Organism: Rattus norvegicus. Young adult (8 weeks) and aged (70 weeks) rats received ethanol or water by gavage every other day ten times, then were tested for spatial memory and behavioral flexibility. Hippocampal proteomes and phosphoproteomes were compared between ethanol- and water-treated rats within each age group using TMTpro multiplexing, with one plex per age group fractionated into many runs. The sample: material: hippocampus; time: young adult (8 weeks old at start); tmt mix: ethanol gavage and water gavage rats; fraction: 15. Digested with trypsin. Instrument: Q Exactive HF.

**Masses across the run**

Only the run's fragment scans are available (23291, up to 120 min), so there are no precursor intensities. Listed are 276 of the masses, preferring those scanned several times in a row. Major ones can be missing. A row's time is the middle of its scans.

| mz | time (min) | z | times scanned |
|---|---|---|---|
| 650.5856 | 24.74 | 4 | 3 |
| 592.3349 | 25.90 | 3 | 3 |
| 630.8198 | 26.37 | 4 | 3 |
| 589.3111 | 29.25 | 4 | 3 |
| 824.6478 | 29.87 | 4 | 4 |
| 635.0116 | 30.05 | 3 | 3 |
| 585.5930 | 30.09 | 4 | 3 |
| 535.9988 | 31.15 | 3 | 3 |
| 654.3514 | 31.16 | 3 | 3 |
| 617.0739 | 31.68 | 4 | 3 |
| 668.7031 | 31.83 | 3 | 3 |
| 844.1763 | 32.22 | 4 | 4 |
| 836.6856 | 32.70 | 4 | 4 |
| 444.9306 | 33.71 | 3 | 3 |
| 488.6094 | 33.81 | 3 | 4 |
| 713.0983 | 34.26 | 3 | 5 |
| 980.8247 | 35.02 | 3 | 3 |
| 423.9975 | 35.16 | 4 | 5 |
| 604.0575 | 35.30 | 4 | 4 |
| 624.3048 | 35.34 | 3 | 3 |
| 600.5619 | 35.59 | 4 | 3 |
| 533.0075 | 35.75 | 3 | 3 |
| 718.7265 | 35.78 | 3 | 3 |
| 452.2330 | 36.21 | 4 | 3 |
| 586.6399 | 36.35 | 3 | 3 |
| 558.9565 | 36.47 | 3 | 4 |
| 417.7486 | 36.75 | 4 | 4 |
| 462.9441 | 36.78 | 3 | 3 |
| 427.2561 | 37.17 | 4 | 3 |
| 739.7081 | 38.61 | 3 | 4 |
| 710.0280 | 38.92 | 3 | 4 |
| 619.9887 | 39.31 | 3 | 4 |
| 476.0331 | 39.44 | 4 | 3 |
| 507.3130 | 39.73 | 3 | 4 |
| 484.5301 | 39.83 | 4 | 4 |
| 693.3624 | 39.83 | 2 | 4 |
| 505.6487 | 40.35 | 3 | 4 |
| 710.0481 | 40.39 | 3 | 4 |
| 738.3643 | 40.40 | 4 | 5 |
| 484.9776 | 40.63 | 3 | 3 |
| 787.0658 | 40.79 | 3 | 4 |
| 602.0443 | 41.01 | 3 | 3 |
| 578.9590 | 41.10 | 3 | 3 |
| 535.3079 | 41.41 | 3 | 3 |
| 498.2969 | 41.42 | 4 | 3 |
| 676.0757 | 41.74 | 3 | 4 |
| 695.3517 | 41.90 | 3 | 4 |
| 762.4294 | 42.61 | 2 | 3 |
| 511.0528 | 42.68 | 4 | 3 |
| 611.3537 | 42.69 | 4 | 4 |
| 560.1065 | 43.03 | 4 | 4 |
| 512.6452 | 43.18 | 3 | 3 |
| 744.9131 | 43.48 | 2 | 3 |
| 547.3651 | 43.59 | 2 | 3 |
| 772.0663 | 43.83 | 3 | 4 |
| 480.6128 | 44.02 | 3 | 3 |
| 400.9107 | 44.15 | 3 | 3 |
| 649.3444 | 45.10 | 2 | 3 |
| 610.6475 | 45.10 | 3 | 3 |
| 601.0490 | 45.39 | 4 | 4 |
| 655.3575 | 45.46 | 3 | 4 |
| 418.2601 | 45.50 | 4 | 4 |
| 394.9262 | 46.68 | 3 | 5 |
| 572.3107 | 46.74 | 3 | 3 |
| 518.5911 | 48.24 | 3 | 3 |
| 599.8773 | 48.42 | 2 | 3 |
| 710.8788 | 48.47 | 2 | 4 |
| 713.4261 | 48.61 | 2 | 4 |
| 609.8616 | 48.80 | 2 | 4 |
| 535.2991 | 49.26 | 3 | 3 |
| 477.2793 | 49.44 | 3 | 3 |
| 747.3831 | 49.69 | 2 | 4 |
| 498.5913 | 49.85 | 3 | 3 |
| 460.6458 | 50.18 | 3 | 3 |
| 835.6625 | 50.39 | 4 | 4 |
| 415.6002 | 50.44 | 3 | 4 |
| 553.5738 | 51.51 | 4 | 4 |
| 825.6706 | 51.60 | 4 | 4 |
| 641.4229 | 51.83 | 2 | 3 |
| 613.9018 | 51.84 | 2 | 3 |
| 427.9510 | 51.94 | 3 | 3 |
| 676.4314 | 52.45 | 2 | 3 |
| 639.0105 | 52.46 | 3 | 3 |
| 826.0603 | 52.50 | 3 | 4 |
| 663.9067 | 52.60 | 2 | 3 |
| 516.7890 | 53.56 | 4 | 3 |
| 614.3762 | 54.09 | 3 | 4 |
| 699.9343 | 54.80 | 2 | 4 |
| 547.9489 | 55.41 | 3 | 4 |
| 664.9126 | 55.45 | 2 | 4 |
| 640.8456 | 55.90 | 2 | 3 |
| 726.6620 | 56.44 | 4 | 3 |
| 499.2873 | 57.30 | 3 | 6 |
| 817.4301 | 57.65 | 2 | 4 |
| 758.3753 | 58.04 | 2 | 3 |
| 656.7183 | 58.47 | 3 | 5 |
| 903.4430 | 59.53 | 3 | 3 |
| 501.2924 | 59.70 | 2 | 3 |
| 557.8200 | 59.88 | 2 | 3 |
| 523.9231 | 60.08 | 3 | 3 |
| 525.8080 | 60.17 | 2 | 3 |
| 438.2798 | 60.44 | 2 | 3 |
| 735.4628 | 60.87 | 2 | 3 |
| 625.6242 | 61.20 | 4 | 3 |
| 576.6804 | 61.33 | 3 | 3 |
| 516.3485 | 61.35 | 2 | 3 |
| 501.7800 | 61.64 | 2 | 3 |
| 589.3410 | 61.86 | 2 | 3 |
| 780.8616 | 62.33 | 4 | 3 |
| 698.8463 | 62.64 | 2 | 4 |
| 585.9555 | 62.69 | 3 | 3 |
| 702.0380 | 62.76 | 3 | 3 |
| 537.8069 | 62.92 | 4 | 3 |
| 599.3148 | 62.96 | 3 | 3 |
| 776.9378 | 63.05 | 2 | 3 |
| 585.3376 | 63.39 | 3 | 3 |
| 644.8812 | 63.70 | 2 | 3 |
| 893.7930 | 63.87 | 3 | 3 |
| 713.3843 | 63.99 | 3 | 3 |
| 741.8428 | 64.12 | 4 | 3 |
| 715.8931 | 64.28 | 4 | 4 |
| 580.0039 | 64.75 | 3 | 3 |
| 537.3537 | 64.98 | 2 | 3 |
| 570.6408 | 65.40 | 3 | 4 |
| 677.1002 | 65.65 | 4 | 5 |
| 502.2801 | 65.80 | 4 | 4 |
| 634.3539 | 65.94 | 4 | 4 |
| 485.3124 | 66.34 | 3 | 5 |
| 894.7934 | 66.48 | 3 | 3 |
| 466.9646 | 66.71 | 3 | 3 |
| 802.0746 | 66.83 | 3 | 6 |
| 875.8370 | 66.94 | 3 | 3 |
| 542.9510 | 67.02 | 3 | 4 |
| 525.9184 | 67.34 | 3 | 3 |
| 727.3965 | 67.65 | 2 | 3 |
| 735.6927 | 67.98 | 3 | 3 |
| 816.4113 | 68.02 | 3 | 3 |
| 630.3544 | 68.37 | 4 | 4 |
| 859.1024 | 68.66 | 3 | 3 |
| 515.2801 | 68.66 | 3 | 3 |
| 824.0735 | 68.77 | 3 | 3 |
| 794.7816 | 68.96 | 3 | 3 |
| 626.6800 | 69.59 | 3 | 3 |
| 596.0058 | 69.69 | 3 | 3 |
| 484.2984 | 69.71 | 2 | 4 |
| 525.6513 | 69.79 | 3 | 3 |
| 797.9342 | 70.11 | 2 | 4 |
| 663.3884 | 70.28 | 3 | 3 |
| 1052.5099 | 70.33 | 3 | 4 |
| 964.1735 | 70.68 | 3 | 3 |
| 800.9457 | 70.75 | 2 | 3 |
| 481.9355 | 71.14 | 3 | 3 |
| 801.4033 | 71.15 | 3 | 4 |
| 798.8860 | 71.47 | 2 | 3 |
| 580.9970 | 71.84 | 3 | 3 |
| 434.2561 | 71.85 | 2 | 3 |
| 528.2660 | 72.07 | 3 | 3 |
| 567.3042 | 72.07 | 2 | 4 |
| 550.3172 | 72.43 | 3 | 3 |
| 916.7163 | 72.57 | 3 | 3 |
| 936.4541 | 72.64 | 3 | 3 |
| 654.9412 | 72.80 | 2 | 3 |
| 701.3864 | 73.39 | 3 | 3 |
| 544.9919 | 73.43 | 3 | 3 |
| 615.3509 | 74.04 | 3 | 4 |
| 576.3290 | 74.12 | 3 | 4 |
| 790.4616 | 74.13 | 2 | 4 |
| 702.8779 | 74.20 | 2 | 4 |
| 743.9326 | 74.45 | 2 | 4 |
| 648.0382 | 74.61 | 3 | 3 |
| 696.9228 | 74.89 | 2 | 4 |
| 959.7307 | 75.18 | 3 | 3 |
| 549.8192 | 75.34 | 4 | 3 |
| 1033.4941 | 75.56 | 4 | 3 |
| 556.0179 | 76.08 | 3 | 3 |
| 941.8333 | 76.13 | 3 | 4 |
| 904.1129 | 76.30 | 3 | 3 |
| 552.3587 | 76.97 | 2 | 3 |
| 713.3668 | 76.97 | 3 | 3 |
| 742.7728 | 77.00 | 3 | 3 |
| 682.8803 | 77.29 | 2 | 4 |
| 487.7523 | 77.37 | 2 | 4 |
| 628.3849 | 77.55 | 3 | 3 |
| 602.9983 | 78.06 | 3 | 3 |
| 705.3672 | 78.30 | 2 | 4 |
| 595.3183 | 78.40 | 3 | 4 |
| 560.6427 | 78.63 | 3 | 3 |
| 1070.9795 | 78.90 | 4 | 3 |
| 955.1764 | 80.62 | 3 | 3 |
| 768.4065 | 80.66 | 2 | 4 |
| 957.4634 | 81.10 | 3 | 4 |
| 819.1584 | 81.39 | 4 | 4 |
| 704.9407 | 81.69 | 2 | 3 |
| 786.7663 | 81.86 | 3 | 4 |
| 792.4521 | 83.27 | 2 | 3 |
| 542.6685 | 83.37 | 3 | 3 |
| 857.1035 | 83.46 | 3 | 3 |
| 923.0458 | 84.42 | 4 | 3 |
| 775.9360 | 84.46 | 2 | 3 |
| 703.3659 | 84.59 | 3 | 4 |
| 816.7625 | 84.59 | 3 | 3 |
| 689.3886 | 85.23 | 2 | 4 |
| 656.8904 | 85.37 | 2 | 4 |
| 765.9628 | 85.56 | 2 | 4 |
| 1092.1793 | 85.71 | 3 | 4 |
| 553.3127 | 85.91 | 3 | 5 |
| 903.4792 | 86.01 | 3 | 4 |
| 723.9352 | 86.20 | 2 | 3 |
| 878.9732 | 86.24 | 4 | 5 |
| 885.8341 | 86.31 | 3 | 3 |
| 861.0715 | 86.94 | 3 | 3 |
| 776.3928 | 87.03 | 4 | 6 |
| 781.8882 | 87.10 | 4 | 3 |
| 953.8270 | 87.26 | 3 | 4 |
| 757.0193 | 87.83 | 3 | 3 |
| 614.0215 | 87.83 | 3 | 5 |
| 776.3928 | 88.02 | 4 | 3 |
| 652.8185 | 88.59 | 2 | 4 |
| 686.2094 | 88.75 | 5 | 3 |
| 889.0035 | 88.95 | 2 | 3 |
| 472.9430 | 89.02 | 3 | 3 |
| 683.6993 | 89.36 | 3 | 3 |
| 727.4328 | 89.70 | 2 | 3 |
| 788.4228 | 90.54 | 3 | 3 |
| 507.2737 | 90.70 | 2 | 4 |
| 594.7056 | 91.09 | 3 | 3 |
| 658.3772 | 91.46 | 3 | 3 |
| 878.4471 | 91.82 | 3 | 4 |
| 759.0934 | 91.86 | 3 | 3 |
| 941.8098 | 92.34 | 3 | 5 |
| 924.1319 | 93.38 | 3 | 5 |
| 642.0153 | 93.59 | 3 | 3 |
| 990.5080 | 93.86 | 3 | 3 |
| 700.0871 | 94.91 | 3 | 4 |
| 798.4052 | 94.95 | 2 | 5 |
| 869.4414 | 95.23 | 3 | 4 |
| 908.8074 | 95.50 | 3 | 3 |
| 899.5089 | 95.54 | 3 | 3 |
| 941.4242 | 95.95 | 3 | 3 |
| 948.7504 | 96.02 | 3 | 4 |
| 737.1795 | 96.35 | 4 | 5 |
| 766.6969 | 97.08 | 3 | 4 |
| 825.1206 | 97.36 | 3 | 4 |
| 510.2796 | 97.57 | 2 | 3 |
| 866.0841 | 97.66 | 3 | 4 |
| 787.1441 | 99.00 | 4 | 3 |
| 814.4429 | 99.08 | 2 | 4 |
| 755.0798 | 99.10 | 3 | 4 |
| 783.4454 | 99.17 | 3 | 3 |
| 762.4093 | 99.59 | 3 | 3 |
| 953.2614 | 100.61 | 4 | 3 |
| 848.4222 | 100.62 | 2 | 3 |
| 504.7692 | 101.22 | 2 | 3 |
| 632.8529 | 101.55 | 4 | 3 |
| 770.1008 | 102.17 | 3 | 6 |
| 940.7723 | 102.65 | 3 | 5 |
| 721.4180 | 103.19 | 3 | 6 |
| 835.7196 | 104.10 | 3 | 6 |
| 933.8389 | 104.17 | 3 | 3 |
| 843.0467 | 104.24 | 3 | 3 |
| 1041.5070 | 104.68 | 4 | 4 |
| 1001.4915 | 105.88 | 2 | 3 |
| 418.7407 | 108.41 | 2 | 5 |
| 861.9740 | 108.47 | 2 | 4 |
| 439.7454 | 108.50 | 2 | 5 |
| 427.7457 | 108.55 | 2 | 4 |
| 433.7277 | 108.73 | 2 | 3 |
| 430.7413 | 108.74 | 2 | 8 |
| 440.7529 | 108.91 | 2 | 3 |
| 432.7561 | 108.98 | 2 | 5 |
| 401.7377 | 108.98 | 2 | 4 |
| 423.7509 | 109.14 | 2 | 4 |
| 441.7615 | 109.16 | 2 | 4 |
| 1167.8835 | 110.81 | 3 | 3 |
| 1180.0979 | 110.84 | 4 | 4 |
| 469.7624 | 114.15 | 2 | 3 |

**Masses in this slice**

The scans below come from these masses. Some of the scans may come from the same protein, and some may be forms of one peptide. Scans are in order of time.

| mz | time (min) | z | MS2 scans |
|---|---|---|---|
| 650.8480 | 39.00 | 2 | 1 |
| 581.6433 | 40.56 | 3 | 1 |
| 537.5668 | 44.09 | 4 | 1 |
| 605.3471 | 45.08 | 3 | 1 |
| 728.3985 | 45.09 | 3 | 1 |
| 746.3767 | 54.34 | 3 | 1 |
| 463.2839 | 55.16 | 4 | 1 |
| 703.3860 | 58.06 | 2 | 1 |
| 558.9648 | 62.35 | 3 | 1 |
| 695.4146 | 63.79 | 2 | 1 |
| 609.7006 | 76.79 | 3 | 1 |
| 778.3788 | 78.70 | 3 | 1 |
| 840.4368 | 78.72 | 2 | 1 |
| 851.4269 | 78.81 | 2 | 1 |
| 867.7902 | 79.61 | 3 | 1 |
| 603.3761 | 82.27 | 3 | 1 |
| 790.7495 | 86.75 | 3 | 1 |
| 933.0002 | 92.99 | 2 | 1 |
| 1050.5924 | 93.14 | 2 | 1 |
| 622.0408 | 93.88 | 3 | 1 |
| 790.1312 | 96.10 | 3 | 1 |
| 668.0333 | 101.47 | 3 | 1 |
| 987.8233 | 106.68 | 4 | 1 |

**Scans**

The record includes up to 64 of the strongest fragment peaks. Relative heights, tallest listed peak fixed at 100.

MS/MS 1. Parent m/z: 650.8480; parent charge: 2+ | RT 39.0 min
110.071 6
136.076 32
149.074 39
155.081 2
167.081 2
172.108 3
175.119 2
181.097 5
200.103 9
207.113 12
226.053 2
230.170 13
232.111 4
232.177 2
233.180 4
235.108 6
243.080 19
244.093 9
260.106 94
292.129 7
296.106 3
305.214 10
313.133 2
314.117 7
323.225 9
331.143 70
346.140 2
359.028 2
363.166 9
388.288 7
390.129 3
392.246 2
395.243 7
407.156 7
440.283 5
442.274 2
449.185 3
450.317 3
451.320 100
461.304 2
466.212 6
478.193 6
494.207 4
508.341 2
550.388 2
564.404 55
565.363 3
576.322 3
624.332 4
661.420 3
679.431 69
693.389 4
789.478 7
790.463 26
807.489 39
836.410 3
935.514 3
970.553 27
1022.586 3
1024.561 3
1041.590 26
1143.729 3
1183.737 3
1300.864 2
Fragment annotation:
immonium Y: 136.076
internal QA-CO: 172.108
internal QA: 200.103
internal AY-CO: 207.113
a2: 232.111
internal AY: 235.108
b2-NH3: 243.080
internal QD: 244.093
b2: 260.106
internal YQ: 292.129
intact tag: 305.214
b3-H2O: 313.133
b3-NH3: 314.117
b3: 331.143
internal QAY: 363.166
y4-H2O^2: 395.243
internal YQD: 407.156
y1: 451.320
a4: 466.212
internal AYQD: 478.193
b4: 494.207
y2: 564.404
y7-H2O^2: 576.322
y3-H2O: 661.420
y3: 679.431
y4-H2O: 789.478
y4-NH3: 790.463
y4: 807.489
y5: 970.553
y6-NH3: 1024.561
y6: 1041.590
Best hit: MQAYQDIK[TMTpro] (0.99)

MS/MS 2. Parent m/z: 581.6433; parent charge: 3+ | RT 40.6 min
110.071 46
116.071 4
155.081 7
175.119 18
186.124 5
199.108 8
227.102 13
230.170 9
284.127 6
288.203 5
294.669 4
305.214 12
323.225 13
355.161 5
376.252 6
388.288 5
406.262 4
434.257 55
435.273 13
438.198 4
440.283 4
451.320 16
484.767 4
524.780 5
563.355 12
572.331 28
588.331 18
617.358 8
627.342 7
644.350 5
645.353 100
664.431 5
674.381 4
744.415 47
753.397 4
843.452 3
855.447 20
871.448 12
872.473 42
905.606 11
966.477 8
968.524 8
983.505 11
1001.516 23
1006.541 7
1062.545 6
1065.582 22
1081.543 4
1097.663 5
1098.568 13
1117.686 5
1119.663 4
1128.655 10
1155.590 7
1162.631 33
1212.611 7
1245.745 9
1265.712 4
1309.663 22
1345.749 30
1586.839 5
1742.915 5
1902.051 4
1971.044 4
Fragment annotation:
immonium H: 110.071
internal PG: 155.081
y1: 175.119
internal PE-CO: 199.108
internal PE: 227.102
y2: 288.203
intact tag: 305.214
internal PEQ: 355.161
a1: 406.262
b1: 434.257
y3: 435.273
internal PGGPE: 438.198
y4: 572.331
b3: 588.331
a4: 617.358
b4-H2O: 627.342
b4: 645.353
y6: 744.415
a6: 843.452
y7-NH3: 855.447
b6: 871.448
y7: 872.473
y8-H2O: 983.505
y8: 1001.516
y9-NH3: 1081.543
y9: 1098.568
y10: 1155.590
y11: 1212.611
y12: 1309.663
precursor: 1742.915
Best hit: [TMTpro]-EPGGPEQATHFIR (0.99)

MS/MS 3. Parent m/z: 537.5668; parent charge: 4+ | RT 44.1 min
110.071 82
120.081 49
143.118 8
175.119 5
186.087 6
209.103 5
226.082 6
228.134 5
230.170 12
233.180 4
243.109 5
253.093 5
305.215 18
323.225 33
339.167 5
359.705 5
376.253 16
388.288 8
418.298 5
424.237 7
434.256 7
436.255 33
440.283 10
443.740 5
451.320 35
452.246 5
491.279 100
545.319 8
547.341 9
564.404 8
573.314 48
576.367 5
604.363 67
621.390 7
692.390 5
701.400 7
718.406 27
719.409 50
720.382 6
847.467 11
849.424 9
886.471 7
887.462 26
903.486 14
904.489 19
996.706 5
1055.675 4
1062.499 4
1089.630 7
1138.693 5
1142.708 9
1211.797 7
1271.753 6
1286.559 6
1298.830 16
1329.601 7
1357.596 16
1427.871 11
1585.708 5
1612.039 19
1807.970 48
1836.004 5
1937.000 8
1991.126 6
Fragment annotation:
immonium H: 110.071
immonium F: 120.081
intact tag: 305.215
b1: 436.255
y1: 451.320
a2: 545.319
b2: 573.314
a3: 692.390
b3: 720.382
b4: 849.424
y3: 996.706
b7-H2O: 1062.499
y6: 1211.797
y7: 1298.830
y8: 1427.871
Best hit: [TMTpro]-MHFESGSALK[TMTpro]K[TMTpro] (0.99)

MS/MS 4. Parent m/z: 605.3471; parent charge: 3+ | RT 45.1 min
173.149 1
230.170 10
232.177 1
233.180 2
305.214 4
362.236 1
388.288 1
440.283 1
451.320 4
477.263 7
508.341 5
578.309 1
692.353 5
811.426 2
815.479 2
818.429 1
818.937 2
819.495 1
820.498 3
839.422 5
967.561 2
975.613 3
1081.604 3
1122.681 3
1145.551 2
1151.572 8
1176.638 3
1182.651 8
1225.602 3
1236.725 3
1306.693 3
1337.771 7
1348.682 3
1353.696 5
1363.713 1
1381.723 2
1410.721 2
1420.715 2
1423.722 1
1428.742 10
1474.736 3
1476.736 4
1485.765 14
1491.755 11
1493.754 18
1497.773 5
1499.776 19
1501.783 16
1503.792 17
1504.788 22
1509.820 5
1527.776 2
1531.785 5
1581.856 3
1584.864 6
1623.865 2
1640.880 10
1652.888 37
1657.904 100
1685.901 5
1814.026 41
Fragment annotation:
intact tag: 305.214
b1: 362.236
y1: 451.320
b2: 477.263
y2: 508.341
b6: 1306.693
y6: 1337.771
b7: 1363.713
precursor: 1814.026
Best hit: [TMTpro]-GDVEM[Oxidation]K[TMTpro]GK[TMTpro], carrying a sodium ion in place of a proton (+21.982 Da) at an undetermined site (0.35)

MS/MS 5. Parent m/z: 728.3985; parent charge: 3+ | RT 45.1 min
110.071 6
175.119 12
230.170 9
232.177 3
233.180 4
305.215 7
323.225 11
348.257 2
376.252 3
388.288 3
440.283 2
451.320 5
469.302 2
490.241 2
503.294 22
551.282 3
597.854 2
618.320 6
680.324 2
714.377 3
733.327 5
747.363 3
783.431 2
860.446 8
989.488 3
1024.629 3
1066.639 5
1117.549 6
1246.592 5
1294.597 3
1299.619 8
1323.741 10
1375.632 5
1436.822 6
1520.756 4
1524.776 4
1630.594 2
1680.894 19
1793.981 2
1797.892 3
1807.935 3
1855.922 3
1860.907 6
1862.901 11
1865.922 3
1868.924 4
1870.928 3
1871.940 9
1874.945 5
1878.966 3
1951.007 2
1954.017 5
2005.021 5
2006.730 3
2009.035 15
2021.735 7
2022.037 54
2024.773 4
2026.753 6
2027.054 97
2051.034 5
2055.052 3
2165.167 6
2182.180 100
Fragment annotation:
y1: 175.119
intact tag: 305.215
a1: 348.257
b1: 376.252
b3^2: 469.302
y4: 503.294
b5^2: 597.854
y5: 618.320
y6: 747.363
b8^2: 783.431
y7: 860.446
y8: 989.488
b4: 1066.639
y9: 1117.549
y10: 1246.592
b6: 1323.741
y11: 1375.632
b7: 1436.822
b9: 1680.894
b10: 1793.981
y12: 1807.935
Best hit: [TMTpro]-AK[TMTpro]EEQELQ[Deamidated]DIQSR (0.99)

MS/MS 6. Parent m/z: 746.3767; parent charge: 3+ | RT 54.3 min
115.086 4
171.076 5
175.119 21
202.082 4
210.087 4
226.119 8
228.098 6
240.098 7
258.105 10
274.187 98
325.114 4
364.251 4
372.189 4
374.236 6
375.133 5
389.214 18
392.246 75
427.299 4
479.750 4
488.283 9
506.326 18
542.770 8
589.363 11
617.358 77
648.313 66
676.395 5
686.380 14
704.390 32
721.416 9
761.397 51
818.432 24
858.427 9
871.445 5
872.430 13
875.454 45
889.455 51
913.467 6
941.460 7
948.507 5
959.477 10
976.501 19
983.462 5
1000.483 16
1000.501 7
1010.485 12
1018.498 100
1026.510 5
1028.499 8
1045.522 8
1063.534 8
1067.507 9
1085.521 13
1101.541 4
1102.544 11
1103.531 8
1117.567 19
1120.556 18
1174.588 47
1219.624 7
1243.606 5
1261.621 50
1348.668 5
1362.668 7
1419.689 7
Fragment annotation:
y1: 175.119
internal SN: 202.082
internal PQ: 226.119
y2: 274.187
a1: 364.251
y3-NH3: 372.189
internal C[Carbamidomethyl]VD: 375.133
y3: 389.214
b1: 392.246
y4: 488.283
a3: 589.363
b3: 617.358
y5: 648.313
a4: 676.395
b4-H2O: 686.380
b4: 704.390
y6: 761.397
b5: 818.432
b6-NH3: 858.427
y7-H2O: 871.445
y7-NH3: 872.430
b6: 875.454
y7: 889.455
a7: 948.507
b7-NH3: 959.477
b7: 976.501
y8-H2O: 1000.483
y8: 1018.498
b8-H2O: 1045.522
b8: 1063.534
b9-H2O: 1102.544
b9-NH3: 1103.531
y9: 1117.567
b9: 1120.556
y10: 1174.588
b10: 1219.624
y11-H2O: 1243.606
y11: 1261.621
b11: 1348.668
y12: 1362.668
y13: 1419.689
Best hit: [TMTpro]-SPQSNGTSGVEQIC[Carbamidomethyl]VDVR (0.99)

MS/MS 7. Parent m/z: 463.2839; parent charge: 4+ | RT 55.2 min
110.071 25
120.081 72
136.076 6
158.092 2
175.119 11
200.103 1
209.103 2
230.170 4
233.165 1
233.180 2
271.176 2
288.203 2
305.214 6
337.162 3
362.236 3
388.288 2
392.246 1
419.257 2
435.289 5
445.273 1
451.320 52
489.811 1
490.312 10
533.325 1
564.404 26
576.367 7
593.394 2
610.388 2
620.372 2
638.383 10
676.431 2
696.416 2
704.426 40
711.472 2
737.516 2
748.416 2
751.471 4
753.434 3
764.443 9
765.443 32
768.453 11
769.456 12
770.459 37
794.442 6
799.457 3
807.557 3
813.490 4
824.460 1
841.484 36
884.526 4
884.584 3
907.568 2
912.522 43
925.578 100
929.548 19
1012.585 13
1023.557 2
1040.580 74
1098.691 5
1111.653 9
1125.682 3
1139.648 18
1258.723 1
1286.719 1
Fragment annotation:
immonium H: 110.071
immonium F: 120.081
internal AQ: 200.103
internal HA: 209.103
intact tag: 305.214
internal QHA: 337.162
b1: 362.236
a2: 435.289
b2-H2O: 445.273
y1: 451.320
y2: 564.404
b3: 576.367
a4: 676.431
b4: 704.426
y3: 711.472
a5: 813.490
b5-NH3: 824.460
b5: 841.484
a6: 884.526
b6: 912.522
a7: 1012.585
b7-NH3: 1023.557
b7: 1040.580
a8: 1111.653
b8: 1139.648
a9: 1258.723
b9: 1286.719
Best hit: [TMTpro]-GTLQHAQVFLK[TMTpro] (0.99)

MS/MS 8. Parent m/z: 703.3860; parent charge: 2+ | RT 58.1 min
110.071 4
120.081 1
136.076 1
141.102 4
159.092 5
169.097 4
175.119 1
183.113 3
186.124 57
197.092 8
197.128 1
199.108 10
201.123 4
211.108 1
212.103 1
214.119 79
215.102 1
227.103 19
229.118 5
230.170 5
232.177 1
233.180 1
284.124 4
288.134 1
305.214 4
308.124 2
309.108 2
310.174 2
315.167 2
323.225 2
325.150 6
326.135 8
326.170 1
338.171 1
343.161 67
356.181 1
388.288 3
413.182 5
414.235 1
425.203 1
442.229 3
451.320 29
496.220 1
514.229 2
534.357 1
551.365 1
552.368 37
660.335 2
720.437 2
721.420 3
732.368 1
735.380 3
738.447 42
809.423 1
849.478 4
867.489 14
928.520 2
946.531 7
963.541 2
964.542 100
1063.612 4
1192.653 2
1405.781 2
Fragment annotation:
immonium W: 159.092
a2: 186.124
b2-NH3: 197.092
internal VP: 197.128
internal PE-CO: 199.108
internal VE-CO: 201.123
internal VE-H2O: 211.108
b2: 214.119
internal PE: 227.103
internal VE: 229.118
internal WT: 288.134
intact tag: 305.214
a3: 315.167
b3-H2O: 325.150
b3-NH3: 326.135
internal EVP: 326.170
b3: 343.161
internal PEW: 413.182
a4: 414.235
b4-NH3: 425.203
b4: 442.229
y1: 451.320
internal PEWT: 514.229
y2-H2O: 534.357
y2: 552.368
y3-H2O: 720.437
y3-NH3: 721.420
y3: 738.447
y4-H2O: 849.478
y4: 867.489
y5-H2O: 946.531
y5: 964.542
y6: 1063.612
y7: 1192.653
Best hit: NVEVPEWTK[TMTpro] (0.99)

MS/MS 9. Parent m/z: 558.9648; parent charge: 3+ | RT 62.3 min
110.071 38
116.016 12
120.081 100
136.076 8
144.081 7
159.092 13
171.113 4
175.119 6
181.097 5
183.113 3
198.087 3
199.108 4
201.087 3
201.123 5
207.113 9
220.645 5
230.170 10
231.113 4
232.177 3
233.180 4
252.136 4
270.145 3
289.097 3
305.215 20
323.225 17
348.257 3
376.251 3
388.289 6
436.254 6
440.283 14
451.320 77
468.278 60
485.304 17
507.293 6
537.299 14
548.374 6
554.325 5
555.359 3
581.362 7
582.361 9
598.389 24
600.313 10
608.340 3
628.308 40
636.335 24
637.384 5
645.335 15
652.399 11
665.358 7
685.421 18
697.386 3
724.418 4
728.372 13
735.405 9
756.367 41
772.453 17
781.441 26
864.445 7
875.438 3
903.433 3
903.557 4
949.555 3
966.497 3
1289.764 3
Fragment annotation:
immonium F: 120.081
immonium Y: 136.076
internal C[Carbamidomethyl]Q: 289.097
intact tag: 305.215
a1: 440.283
y1: 451.320
b1: 468.278
y2-NH3: 581.362
y2: 598.389
a2: 600.313
b2: 628.308
y3: 685.421
a3: 728.372
b3: 756.367
y4: 772.453
a4: 875.438
b4: 903.433
Best hit: [TMTpro]-YC[Carbamidomethyl]QFSSFK[TMTpro] (0.99)

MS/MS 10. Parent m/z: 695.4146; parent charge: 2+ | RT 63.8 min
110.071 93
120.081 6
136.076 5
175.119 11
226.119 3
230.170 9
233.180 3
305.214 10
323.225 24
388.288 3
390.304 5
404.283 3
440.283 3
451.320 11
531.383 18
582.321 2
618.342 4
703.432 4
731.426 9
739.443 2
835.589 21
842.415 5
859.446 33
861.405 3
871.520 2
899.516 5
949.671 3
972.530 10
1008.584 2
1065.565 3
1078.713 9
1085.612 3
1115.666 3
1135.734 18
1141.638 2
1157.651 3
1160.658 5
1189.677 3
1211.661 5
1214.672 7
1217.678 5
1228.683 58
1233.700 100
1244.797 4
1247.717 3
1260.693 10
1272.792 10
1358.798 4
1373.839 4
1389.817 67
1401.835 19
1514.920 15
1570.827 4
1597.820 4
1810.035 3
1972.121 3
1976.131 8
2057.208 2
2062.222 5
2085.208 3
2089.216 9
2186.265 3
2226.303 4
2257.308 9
Fragment annotation:
y1: 175.119
intact tag: 305.214
a1: 390.304
b2: 531.383
y8-NH3: 842.415
y8: 859.446
y9: 972.530
precursor: 1389.817
Best hit: [TMTpro]-LIPQAGTVMR (0.90)

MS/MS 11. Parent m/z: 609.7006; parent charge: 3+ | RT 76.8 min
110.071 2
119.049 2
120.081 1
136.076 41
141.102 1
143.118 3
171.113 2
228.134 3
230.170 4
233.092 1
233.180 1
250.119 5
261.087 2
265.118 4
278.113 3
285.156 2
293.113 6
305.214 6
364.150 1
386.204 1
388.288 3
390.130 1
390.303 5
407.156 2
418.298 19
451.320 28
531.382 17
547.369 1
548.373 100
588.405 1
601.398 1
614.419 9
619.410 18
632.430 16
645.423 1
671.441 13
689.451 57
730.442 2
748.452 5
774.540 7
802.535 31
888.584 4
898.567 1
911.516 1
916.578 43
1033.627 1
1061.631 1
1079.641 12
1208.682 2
Fragment annotation:
immonium Y: 136.076
internal GL-CO: 143.118
internal GL: 171.113
internal LN: 228.134
internal NY-CO: 250.119
internal YE-CO: 265.118
internal NY: 278.113
internal GLN: 285.156
internal YE: 293.113
intact tag: 305.214
internal YEA: 364.150
internal TGLN: 386.204
a1: 390.303
internal NYE: 407.156
b1: 418.298
y1: 451.320
b2: 531.382
y2: 548.373
y3-H2O: 601.398
b3-H2O: 614.419
y3: 619.410
b3: 632.430
b4-H2O: 671.441
b4: 689.451
y4-H2O: 730.442
y4: 748.452
a5: 774.540
b5: 802.535
a6: 888.584
b6-H2O: 898.567
y5: 911.516
b6: 916.578
b7-H2O: 1061.631
b7: 1079.641
b8: 1208.682
Best hit: [TMTpro]-ILTGLNYEAPK[TMTpro] (0.99)

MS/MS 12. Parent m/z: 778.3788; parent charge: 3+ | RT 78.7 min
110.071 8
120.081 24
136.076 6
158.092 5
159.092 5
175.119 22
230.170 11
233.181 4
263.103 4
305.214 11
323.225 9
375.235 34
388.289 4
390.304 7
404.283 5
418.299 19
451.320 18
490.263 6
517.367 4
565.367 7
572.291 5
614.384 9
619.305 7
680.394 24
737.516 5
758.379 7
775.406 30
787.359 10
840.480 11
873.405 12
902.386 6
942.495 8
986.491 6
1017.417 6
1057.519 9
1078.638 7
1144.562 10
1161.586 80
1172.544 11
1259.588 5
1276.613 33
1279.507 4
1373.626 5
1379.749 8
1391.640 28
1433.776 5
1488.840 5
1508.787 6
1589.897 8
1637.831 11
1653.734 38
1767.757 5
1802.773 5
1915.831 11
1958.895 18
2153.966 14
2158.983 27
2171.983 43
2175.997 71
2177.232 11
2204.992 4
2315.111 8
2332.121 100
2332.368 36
Fragment annotation:
immonium F: 120.081
y1-NH3: 158.092
y1: 175.119
internal FD: 263.103
intact tag: 305.214
y3: 375.235
a1: 390.304
b1: 418.299
y4: 490.263
b2: 565.367
y10-H2O^2: 572.291
y5: 619.305
b3: 680.394
y6-NH3: 758.379
y6: 775.406
y7-NH3: 873.405
b5: 942.495
y8-NH3: 986.491
b6: 1057.519
y10-NH3: 1144.562
y10: 1161.586
b7: 1172.544
y11-NH3: 1259.588
y11: 1276.613
y12-H2O: 1373.626
y12: 1391.640
y14: 1653.734
y16: 1915.831
b14: 1958.895
Best hit: [TMTpro]-IFDFDDDGTLDREDLSR (0.99)

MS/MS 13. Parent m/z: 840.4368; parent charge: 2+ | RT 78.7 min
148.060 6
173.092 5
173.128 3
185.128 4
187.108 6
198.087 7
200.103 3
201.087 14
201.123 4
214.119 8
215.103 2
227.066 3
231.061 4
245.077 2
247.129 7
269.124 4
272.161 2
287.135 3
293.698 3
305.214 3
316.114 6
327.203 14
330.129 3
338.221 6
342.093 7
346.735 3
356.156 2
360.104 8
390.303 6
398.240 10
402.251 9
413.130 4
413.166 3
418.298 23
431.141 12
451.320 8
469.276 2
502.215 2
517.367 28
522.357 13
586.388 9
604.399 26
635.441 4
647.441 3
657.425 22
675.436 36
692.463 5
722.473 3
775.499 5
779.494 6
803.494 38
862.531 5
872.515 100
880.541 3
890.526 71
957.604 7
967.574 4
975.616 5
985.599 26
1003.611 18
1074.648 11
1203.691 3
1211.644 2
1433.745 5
Fragment annotation:
y1: 148.060
internal AE-CO: 173.092
internal SL-CO: 173.128
internal LA: 185.128
internal VS: 187.108
internal AQ: 200.103
internal AE: 201.087
internal SL: 201.123
internal DV: 215.103
internal ED-H2O: 227.066
internal DD: 231.061
internal ED: 245.077
y2: 247.129
internal SAQ-H2O: 269.124
internal SLA: 272.161
internal SAQ: 287.135
intact tag: 305.214
internal AED: 316.114
internal DDV: 330.129
internal EDD-H2O: 342.093
internal EDD: 360.104
a1: 390.303
b1: 418.298
internal AEDD: 431.141
b2: 517.367
b3-H2O: 586.388
b3: 604.399
a4: 647.441
b4-H2O: 657.425
b4: 675.436
a5: 775.499
b5: 803.494
a6: 862.531
b6-H2O: 872.515
b6: 890.526
a7: 975.616
b7-H2O: 985.599
b7: 1003.611
b8: 1074.648
b9: 1203.691
b11: 1433.745
Best hit: [TMTpro]-IVSAQSLAEDDVE (0.99)

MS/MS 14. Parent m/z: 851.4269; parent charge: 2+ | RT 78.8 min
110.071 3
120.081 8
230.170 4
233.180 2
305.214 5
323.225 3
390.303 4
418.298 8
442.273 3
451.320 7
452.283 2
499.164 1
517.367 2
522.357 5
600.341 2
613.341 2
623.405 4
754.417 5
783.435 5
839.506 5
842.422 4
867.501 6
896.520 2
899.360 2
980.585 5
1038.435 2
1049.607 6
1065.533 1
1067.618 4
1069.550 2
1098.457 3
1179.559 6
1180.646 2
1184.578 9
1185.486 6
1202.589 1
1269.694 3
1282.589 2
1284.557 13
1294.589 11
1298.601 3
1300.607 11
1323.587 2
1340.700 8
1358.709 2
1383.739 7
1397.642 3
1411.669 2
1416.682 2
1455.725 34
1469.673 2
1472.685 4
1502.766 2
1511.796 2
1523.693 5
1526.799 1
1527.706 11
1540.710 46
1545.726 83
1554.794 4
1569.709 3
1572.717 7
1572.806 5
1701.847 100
Against scan 13, the neutral mass is about 21.98 Da heavier. Recurring here: scan 13's b1 and b2. Moved by the same mass: that scan's b11 to 1455.725.
Fragment annotation:
intact tag: 305.214
a1: 390.303
b1: 418.298
y4: 499.164
b2: 517.367
precursor-H2O^2: 842.422
y8: 899.360
y10: 1098.457
y11: 1185.486
y12: 1284.557
b10: 1340.700
b11: 1455.725
a12: 1526.799
b12: 1554.794
precursor: 1701.847
Best hit: [TMTpro]-IVSAQSLAEDDVE, carrying a sodium ion in place of a proton (+21.982 Da) at an undetermined site (0.90)

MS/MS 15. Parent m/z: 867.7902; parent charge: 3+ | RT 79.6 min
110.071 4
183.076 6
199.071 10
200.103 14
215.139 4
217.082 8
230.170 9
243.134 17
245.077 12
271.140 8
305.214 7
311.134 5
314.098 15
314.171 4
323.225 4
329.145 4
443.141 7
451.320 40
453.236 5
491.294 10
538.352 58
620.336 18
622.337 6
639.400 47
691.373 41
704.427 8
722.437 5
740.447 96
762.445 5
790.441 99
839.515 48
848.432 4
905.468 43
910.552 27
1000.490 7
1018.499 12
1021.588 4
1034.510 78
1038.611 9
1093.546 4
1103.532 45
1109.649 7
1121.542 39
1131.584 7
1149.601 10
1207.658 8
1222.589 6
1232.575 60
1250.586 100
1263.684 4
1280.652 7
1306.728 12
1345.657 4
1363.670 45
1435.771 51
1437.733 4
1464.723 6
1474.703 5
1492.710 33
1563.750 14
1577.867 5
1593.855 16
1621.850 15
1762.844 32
Fragment annotation:
internal ES-H2O: 199.071
internal AQ: 200.103
internal EL-CO: 215.139
internal ES: 217.082
internal EL: 243.134
internal DE: 245.077
internal AQA: 271.140
intact tag: 305.214
internal EAQ-H2O: 311.134
internal LEA: 314.171
internal EAQ: 329.145
y1: 451.320
b1: 491.294
y2: 538.352
b2: 620.336
y3: 639.400
b3: 691.373
y4-H2O: 722.437
y4: 740.447
a4: 762.445
b4: 790.441
y5: 839.515
b5: 905.468
y6: 910.552
y7-NH3: 1021.588
b6: 1034.510
y7: 1038.611
a7: 1093.546
b7-H2O: 1103.532
y8: 1109.649
b7: 1121.542
a8: 1222.589
b8-H2O: 1232.575
b8: 1250.586
b9-H2O: 1345.657
b9: 1363.670
a10: 1464.723
b10-H2O: 1474.703
b10: 1492.710
b11: 1563.750
b13: 1762.844
Best hit: [TMTpro]-WEAVDESELEAQAVTTSK[TMTpro] (0.99)

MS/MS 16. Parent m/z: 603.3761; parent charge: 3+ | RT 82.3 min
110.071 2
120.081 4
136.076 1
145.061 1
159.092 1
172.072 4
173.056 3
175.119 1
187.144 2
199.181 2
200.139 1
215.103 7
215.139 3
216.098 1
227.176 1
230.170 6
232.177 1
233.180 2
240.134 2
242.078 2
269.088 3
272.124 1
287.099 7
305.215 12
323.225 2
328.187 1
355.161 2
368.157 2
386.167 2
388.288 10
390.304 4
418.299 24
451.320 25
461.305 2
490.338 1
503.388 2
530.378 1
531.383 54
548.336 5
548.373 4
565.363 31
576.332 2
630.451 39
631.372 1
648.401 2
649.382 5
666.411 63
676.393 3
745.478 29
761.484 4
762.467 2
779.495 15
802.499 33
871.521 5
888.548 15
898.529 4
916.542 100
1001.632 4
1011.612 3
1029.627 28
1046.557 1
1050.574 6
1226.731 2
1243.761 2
Fragment annotation:
internal DG-CO: 145.061
internal GN: 172.072
internal DG: 173.056
internal LT-CO: 187.144
internal LL-CO: 199.181
internal VD: 215.103
internal LT: 215.139
internal TN: 216.098
internal LL: 227.176
internal VDG: 272.124
internal DGN: 287.099
intact tag: 305.215
internal IVD: 328.187
internal VDGN: 386.167
a1: 390.304
b1: 418.299
y1: 451.320
a2: 503.388
b2: 531.383
y2-NH3: 548.336
y2: 565.363
b3: 630.451
y3-H2O: 648.401
y3-NH3: 649.382
y3: 666.411
b4: 745.478
y4-H2O: 761.484
y4-NH3: 762.467
y4: 779.495
b5: 802.499
a6: 888.548
b6-H2O: 898.529
b6: 916.542
a7: 1001.632
b7-H2O: 1011.612
b7: 1029.627
b9-NH3: 1226.731
b9: 1243.761
Best hit: [TMTpro]-LIVDGNLLTNK[TMTpro] (0.99)

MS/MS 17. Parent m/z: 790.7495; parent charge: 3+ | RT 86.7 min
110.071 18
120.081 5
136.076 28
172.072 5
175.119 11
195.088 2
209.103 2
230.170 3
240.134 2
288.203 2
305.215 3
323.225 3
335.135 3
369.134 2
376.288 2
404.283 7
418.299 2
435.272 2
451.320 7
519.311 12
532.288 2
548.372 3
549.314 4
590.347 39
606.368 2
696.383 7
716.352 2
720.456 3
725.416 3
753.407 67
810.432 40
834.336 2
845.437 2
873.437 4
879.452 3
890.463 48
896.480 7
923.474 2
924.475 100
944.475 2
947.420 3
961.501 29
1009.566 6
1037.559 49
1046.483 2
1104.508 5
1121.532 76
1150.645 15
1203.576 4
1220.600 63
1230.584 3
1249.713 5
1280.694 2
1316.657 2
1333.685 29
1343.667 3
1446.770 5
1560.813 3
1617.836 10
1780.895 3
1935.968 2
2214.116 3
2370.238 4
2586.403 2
Fragment annotation:
immonium H: 110.071
immonium F: 120.081
immonium Y: 136.076
internal GN: 172.072
y1: 175.119
internal HG: 195.088
internal AH: 209.103
y2: 288.203
intact tag: 305.215
internal YGN: 335.135
internal C[Carbamidomethyl]AH: 369.134
a1: 376.288
b1: 404.283
y3: 435.272
b2: 519.311
y4-NH3: 532.288
y4: 549.314
b3: 590.347
y5: 696.383
a4: 725.416
b4: 753.407
b5: 810.432
y7-NH3: 873.437
y7: 890.463
a6: 896.480
b6: 924.475
y8-NH3: 944.475
y8: 961.501
a7: 1009.566
b7: 1037.559
y9-NH3: 1104.508
y9: 1121.532
b8: 1150.645
y10-NH3: 1203.576
y10: 1220.600
b9: 1249.713
y11-NH3: 1316.657
y11: 1333.685
y12: 1446.770
y13: 1560.813
b12: 1617.836
y15: 1780.895
b15: 1935.968
precursor: 2370.238
Best hit: [TMTpro]-VDAYGNLLVC[Carbamidomethyl]AHGFNFIR (0.99)

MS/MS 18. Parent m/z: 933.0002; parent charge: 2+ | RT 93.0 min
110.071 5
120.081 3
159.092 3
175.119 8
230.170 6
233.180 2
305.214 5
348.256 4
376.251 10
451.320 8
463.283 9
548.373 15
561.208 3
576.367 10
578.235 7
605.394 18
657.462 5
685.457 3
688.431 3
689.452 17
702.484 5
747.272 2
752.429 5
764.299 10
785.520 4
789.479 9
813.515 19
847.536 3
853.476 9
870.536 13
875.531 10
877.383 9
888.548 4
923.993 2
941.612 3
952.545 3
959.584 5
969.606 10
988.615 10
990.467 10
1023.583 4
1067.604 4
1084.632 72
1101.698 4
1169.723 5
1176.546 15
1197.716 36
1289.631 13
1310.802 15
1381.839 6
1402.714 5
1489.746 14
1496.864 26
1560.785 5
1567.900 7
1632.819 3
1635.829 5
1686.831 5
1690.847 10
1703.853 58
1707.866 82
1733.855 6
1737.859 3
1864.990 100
Fragment annotation:
immonium W: 159.092
y1: 175.119
intact tag: 305.214
a1: 348.256
b1: 376.251
b2: 463.283
a3: 548.373
y4-NH3: 561.208
b3: 576.367
y4: 578.235
b4: 689.452
y6-NH3: 747.272
y6: 764.299
a5: 847.536
b5: 875.531
y7: 877.383
precursor-H2O^2: 923.993
b6: 988.615
y8: 990.467
b7: 1101.698
y9: 1176.546
y10: 1289.631
y11: 1402.714
y12: 1489.746
precursor: 1864.990
Best hit: [TMTpro]-ASILWLIGENC[Carbamidomethyl]ER (0.99)

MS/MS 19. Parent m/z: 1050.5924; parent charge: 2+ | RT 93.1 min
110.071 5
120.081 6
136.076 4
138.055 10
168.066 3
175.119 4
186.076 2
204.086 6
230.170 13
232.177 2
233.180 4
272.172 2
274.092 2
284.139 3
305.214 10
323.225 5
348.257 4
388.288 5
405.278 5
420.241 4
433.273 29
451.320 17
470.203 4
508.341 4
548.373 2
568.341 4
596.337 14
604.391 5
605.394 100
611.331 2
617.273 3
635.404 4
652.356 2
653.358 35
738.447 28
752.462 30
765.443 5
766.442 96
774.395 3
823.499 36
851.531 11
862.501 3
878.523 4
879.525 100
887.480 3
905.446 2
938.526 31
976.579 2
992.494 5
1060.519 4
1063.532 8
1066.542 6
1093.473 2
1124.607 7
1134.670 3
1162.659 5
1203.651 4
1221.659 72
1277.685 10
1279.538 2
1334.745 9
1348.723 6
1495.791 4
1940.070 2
Fragment annotation:
immonium F: 120.081
immonium Y: 136.076
internal PW: 284.139
intact tag: 305.214
a1: 405.278
b1: 433.273
y1: 451.320
internal PWN[Deamidated]A: 470.203
y2: 508.341
a2: 568.341
b2: 596.337
y3: 605.394
y8^2: 611.331
internal PWN[Deamidated]AF: 617.273
b3: 653.358
a4: 738.447
y4: 752.462
b4: 766.442
y5: 823.499
a5: 851.531
b5-NH3: 862.501
b5: 879.525
y6: 938.526
b6: 976.579
y7: 1124.607
a7: 1134.670
b7: 1162.659
y8: 1221.659
b8: 1277.685
y9: 1334.745
b9: 1348.723
b10: 1495.791
Best hit: [TMTpro]-QYGIIPWN[Deamidated]AFPGK[TMTpro] (0.99)

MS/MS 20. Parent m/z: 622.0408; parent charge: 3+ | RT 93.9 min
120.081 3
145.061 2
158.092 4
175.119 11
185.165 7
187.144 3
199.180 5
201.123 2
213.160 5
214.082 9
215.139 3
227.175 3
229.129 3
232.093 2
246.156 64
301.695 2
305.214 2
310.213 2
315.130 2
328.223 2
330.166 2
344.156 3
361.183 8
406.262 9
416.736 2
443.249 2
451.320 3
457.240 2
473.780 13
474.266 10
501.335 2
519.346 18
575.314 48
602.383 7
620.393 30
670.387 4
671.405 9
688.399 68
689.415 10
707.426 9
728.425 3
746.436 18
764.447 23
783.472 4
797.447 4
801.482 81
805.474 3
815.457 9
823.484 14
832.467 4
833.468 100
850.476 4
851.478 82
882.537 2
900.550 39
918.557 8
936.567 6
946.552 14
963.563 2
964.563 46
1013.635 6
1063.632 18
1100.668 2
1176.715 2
Fragment annotation:
internal SG: 145.061
y1-NH3: 158.092
y1: 175.119
internal LV-CO: 185.165
internal LT-CO: 187.144
internal LL-CO: 199.180
internal SL: 201.123
internal LV: 213.160
internal SGS-H2O: 214.082
internal LT: 215.139
internal LL: 227.175
y2-NH3: 229.129
internal SGS: 232.093
y2: 246.156
intact tag: 305.214
internal LLT-H2O: 310.213
internal LLT: 328.223
internal TLD: 330.166
y3-NH3: 344.156
y3: 361.183
b1: 406.262
internal LTLD: 443.249
y4-NH3: 457.240
y4: 474.266
b2-H2O: 501.335
b2: 519.346
y5: 575.314
b3-H2O: 602.383
b3: 620.393
y6-H2O: 670.387
y6: 688.399
b4-H2O: 689.415
b4: 707.426
b5-H2O: 746.436
b5: 764.447
y7-H2O: 783.472
y7: 801.482
a6: 823.484
b6-H2O: 833.468
b6: 851.478
y8-H2O: 882.537
y8: 900.550
a7: 936.567
b7-H2O: 946.552
b7: 964.563
y9: 1013.635
b8: 1063.632
y10: 1100.668
b9: 1176.715
Best hit: [TMTpro]-TLTSGSLVLLTLDAR (0.99)

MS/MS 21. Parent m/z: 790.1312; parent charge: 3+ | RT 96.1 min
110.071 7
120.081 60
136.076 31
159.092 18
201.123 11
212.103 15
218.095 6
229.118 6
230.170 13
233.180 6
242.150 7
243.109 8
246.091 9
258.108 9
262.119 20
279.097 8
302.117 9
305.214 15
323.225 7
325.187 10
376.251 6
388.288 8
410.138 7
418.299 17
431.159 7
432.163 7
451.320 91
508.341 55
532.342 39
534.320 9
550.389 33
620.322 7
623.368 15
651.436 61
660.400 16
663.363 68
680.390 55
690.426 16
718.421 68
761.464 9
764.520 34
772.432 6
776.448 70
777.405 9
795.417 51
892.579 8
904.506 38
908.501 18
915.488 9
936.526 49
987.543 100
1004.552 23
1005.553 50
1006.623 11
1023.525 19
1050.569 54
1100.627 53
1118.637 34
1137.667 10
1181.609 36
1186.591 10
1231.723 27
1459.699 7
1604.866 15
Fragment annotation:
internal TV: 201.123
internal MN-CO: 218.095
internal LQ: 242.150
internal NQ: 243.109
internal MN: 246.091
intact tag: 305.214
b1: 376.251
y1: 451.320
b3: 534.320
y2: 550.389
y3: 651.436
b4: 663.363
y4: 764.520
b5: 776.448
y5: 892.579
b6: 904.506
b7-H2O: 987.543
b7: 1005.553
y6: 1006.623
b8-H2O: 1100.627
b8: 1118.637
y7: 1137.667
b9: 1231.723
b12: 1604.866
Best hit: [TMTpro]-ASAELQTLLMNQLTVK[TMTpro] (0.99)

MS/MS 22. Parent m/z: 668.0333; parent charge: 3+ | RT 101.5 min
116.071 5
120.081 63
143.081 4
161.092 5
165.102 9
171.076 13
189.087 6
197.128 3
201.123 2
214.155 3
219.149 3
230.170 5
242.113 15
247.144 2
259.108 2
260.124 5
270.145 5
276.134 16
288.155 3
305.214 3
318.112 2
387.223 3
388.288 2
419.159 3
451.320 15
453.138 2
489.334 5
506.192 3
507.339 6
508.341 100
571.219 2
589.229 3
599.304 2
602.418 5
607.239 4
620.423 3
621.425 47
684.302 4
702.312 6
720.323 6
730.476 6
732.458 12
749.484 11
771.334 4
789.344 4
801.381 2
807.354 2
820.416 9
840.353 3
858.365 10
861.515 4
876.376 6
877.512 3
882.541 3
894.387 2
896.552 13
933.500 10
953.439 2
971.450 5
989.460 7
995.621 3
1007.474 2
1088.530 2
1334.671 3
Fragment annotation:
immonium F: 120.081
a2: 161.092
b2-H2O: 171.076
b2: 189.087
internal LS: 201.123
internal VF-CO: 219.149
b3-H2O: 242.113
internal VF: 247.144
b3: 260.124
internal LSS-H2O: 270.145
internal FQ: 276.134
internal LSS: 288.155
intact tag: 305.214
internal AMD: 318.112
internal SSLV: 387.223
internal TAMD: 419.159
y1: 451.320
b5: 506.192
y2: 508.341
b6-H2O: 589.229
b6: 607.239
y3: 621.425
b7-H2O: 702.312
b7: 720.323
y4-NH3: 732.458
y4: 749.484
b8-H2O: 789.344
b8: 807.354
b9-H2O: 876.376
b9: 894.387
y5: 896.552
b10-H2O: 989.460
y6: 995.621
b10: 1007.474
b11-H2O: 1088.530
Best hit: STAMDTLSSLVFQLGK[TMTpro] (0.99)

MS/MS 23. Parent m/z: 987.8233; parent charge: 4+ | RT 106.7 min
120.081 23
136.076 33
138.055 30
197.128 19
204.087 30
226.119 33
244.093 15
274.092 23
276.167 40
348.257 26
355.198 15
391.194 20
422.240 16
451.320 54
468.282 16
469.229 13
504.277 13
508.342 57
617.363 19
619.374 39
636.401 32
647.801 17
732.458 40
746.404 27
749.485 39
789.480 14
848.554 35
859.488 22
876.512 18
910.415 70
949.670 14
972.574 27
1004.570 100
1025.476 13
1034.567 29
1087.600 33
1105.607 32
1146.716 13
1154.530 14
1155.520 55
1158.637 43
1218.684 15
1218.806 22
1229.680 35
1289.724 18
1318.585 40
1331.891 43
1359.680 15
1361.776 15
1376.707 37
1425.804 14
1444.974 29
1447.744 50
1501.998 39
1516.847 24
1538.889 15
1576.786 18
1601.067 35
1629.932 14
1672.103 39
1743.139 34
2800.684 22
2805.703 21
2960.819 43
Fragment annotation:
internal PASV: 355.198
internal PQPV: 422.240
y1: 451.320
internal PASVI: 468.282
internal IPEE: 469.229
y2: 508.342
b4: 619.374
y3: 636.401
b5: 732.458
y4: 749.485
b6: 789.480
y5: 848.554
b7: 876.512
b8: 1004.570
y8: 1146.716
b10: 1229.680
b12: 1425.804
b13: 1538.889
Best hit: [TMTpro]-GSGLLGSQPQPVIPASVIPEELISQAQVVLQGK[TMTpro] (0.90)

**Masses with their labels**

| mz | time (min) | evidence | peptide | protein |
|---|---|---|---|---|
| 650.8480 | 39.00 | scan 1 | MQAYQDIK[TMTpro] | Gpm6b |
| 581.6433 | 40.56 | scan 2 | [TMTpro]-EPGGPEQATHFIR | Npr2 |
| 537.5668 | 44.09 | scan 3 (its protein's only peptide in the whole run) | [TMTpro]-MHFESGSALK[TMTpro]K[TMTpro] | Uchl3 (rests on one peptide) |
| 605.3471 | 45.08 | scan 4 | [TMTpro]-GDVEM[Oxidation]K[TMTpro]GK[TMTpro] plus a sodium ion in place of a proton (+21.982 Da), site not determined (only a guess) | Npr2 (or a close relative), if the peptide is right |
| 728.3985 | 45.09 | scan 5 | [TMTpro]-AK[TMTpro]EEQELQ[Deamidated]DIQSR | Gpm6b |
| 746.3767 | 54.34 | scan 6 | [TMTpro]-SPQSNGTSGVEQIC[Carbamidomethyl]VDVR | Gpm6b |
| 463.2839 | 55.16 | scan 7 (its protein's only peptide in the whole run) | [TMTpro]-GTLQHAQVFLK[TMTpro] | Cth (rests on one peptide) |
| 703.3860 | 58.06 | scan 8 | NVEVPEWTK[TMTpro] | Ap3b2 |
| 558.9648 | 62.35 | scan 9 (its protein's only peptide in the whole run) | [TMTpro]-YC[Carbamidomethyl]QFSSFK[TMTpro] | Dickkopf-related protein 3 (Q9ES33) (rests on one peptide) |
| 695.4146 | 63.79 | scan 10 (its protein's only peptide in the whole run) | [TMTpro]-LIPQAGTVMR | Bltp2 (rests on one peptide) |
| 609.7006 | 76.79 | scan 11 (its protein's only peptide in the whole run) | [TMTpro]-ILTGLNYEAPK[TMTpro] | Nsdhl (rests on one peptide) |
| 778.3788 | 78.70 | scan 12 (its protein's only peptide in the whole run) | [TMTpro]-IFDFDDDGTLDREDLSR | Cib1 (rests on one peptide) |
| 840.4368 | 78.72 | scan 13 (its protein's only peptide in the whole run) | [TMTpro]-IVSAQSLAEDDVE | Tomm20 (rests on one peptide) |
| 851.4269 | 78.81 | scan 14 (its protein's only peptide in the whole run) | [TMTpro]-IVSAQSLAEDDVE and a sodium ion in place of a proton (+21.982 Da), position not fixed by the fragments | Tomm20 (rests on one peptide) |
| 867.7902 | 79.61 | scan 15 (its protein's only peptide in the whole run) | [TMTpro]-WEAVDESELEAQAVTTSK[TMTpro] | U2surp (rests on one peptide) |
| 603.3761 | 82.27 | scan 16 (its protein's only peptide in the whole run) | [TMTpro]-LIVDGNLLTNK[TMTpro] | Flrt2 (rests on one peptide) |
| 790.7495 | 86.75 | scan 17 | [TMTpro]-VDAYGNLLVC[Carbamidomethyl]AHGFNFIR | Nt5c2 |
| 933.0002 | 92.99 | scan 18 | [TMTpro]-ASILWLIGENC[Carbamidomethyl]ER | a variant or close relative of Ap3b2 |
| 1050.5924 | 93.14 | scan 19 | [TMTpro]-QYGIIPWN[Deamidated]AFPGK[TMTpro] | Gpm6b |
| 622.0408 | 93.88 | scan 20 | [TMTpro]-TLTSGSLVLLTLDAR | Ap3b2 |
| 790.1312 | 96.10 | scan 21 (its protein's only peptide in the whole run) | [TMTpro]-ASAELQTLLMNQLTVK[TMTpro] | Anapc4 (rests on one peptide) |
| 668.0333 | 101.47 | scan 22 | STAMDTLSSLVFQLGK[TMTpro] | Mtor |
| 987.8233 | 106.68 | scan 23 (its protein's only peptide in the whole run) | [TMTpro]-GSGLLGSQPQPVIPASVIPEELISQAQVVLQGK[TMTpro] | Ubr5 (rests on one peptide) |

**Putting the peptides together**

- Scans 1, 5, 6 and 19: 4 peptides of Glycoprotein m6b (Gpm6b, A0A0G2JZB8). These scans cover residues 213-243 and 299-319 of its 328 residues.
- Scans 8, 18 and 20: 3 peptides of AP-3 complex subunit beta (Ap3b2, A6JCF9) or of its close relatives.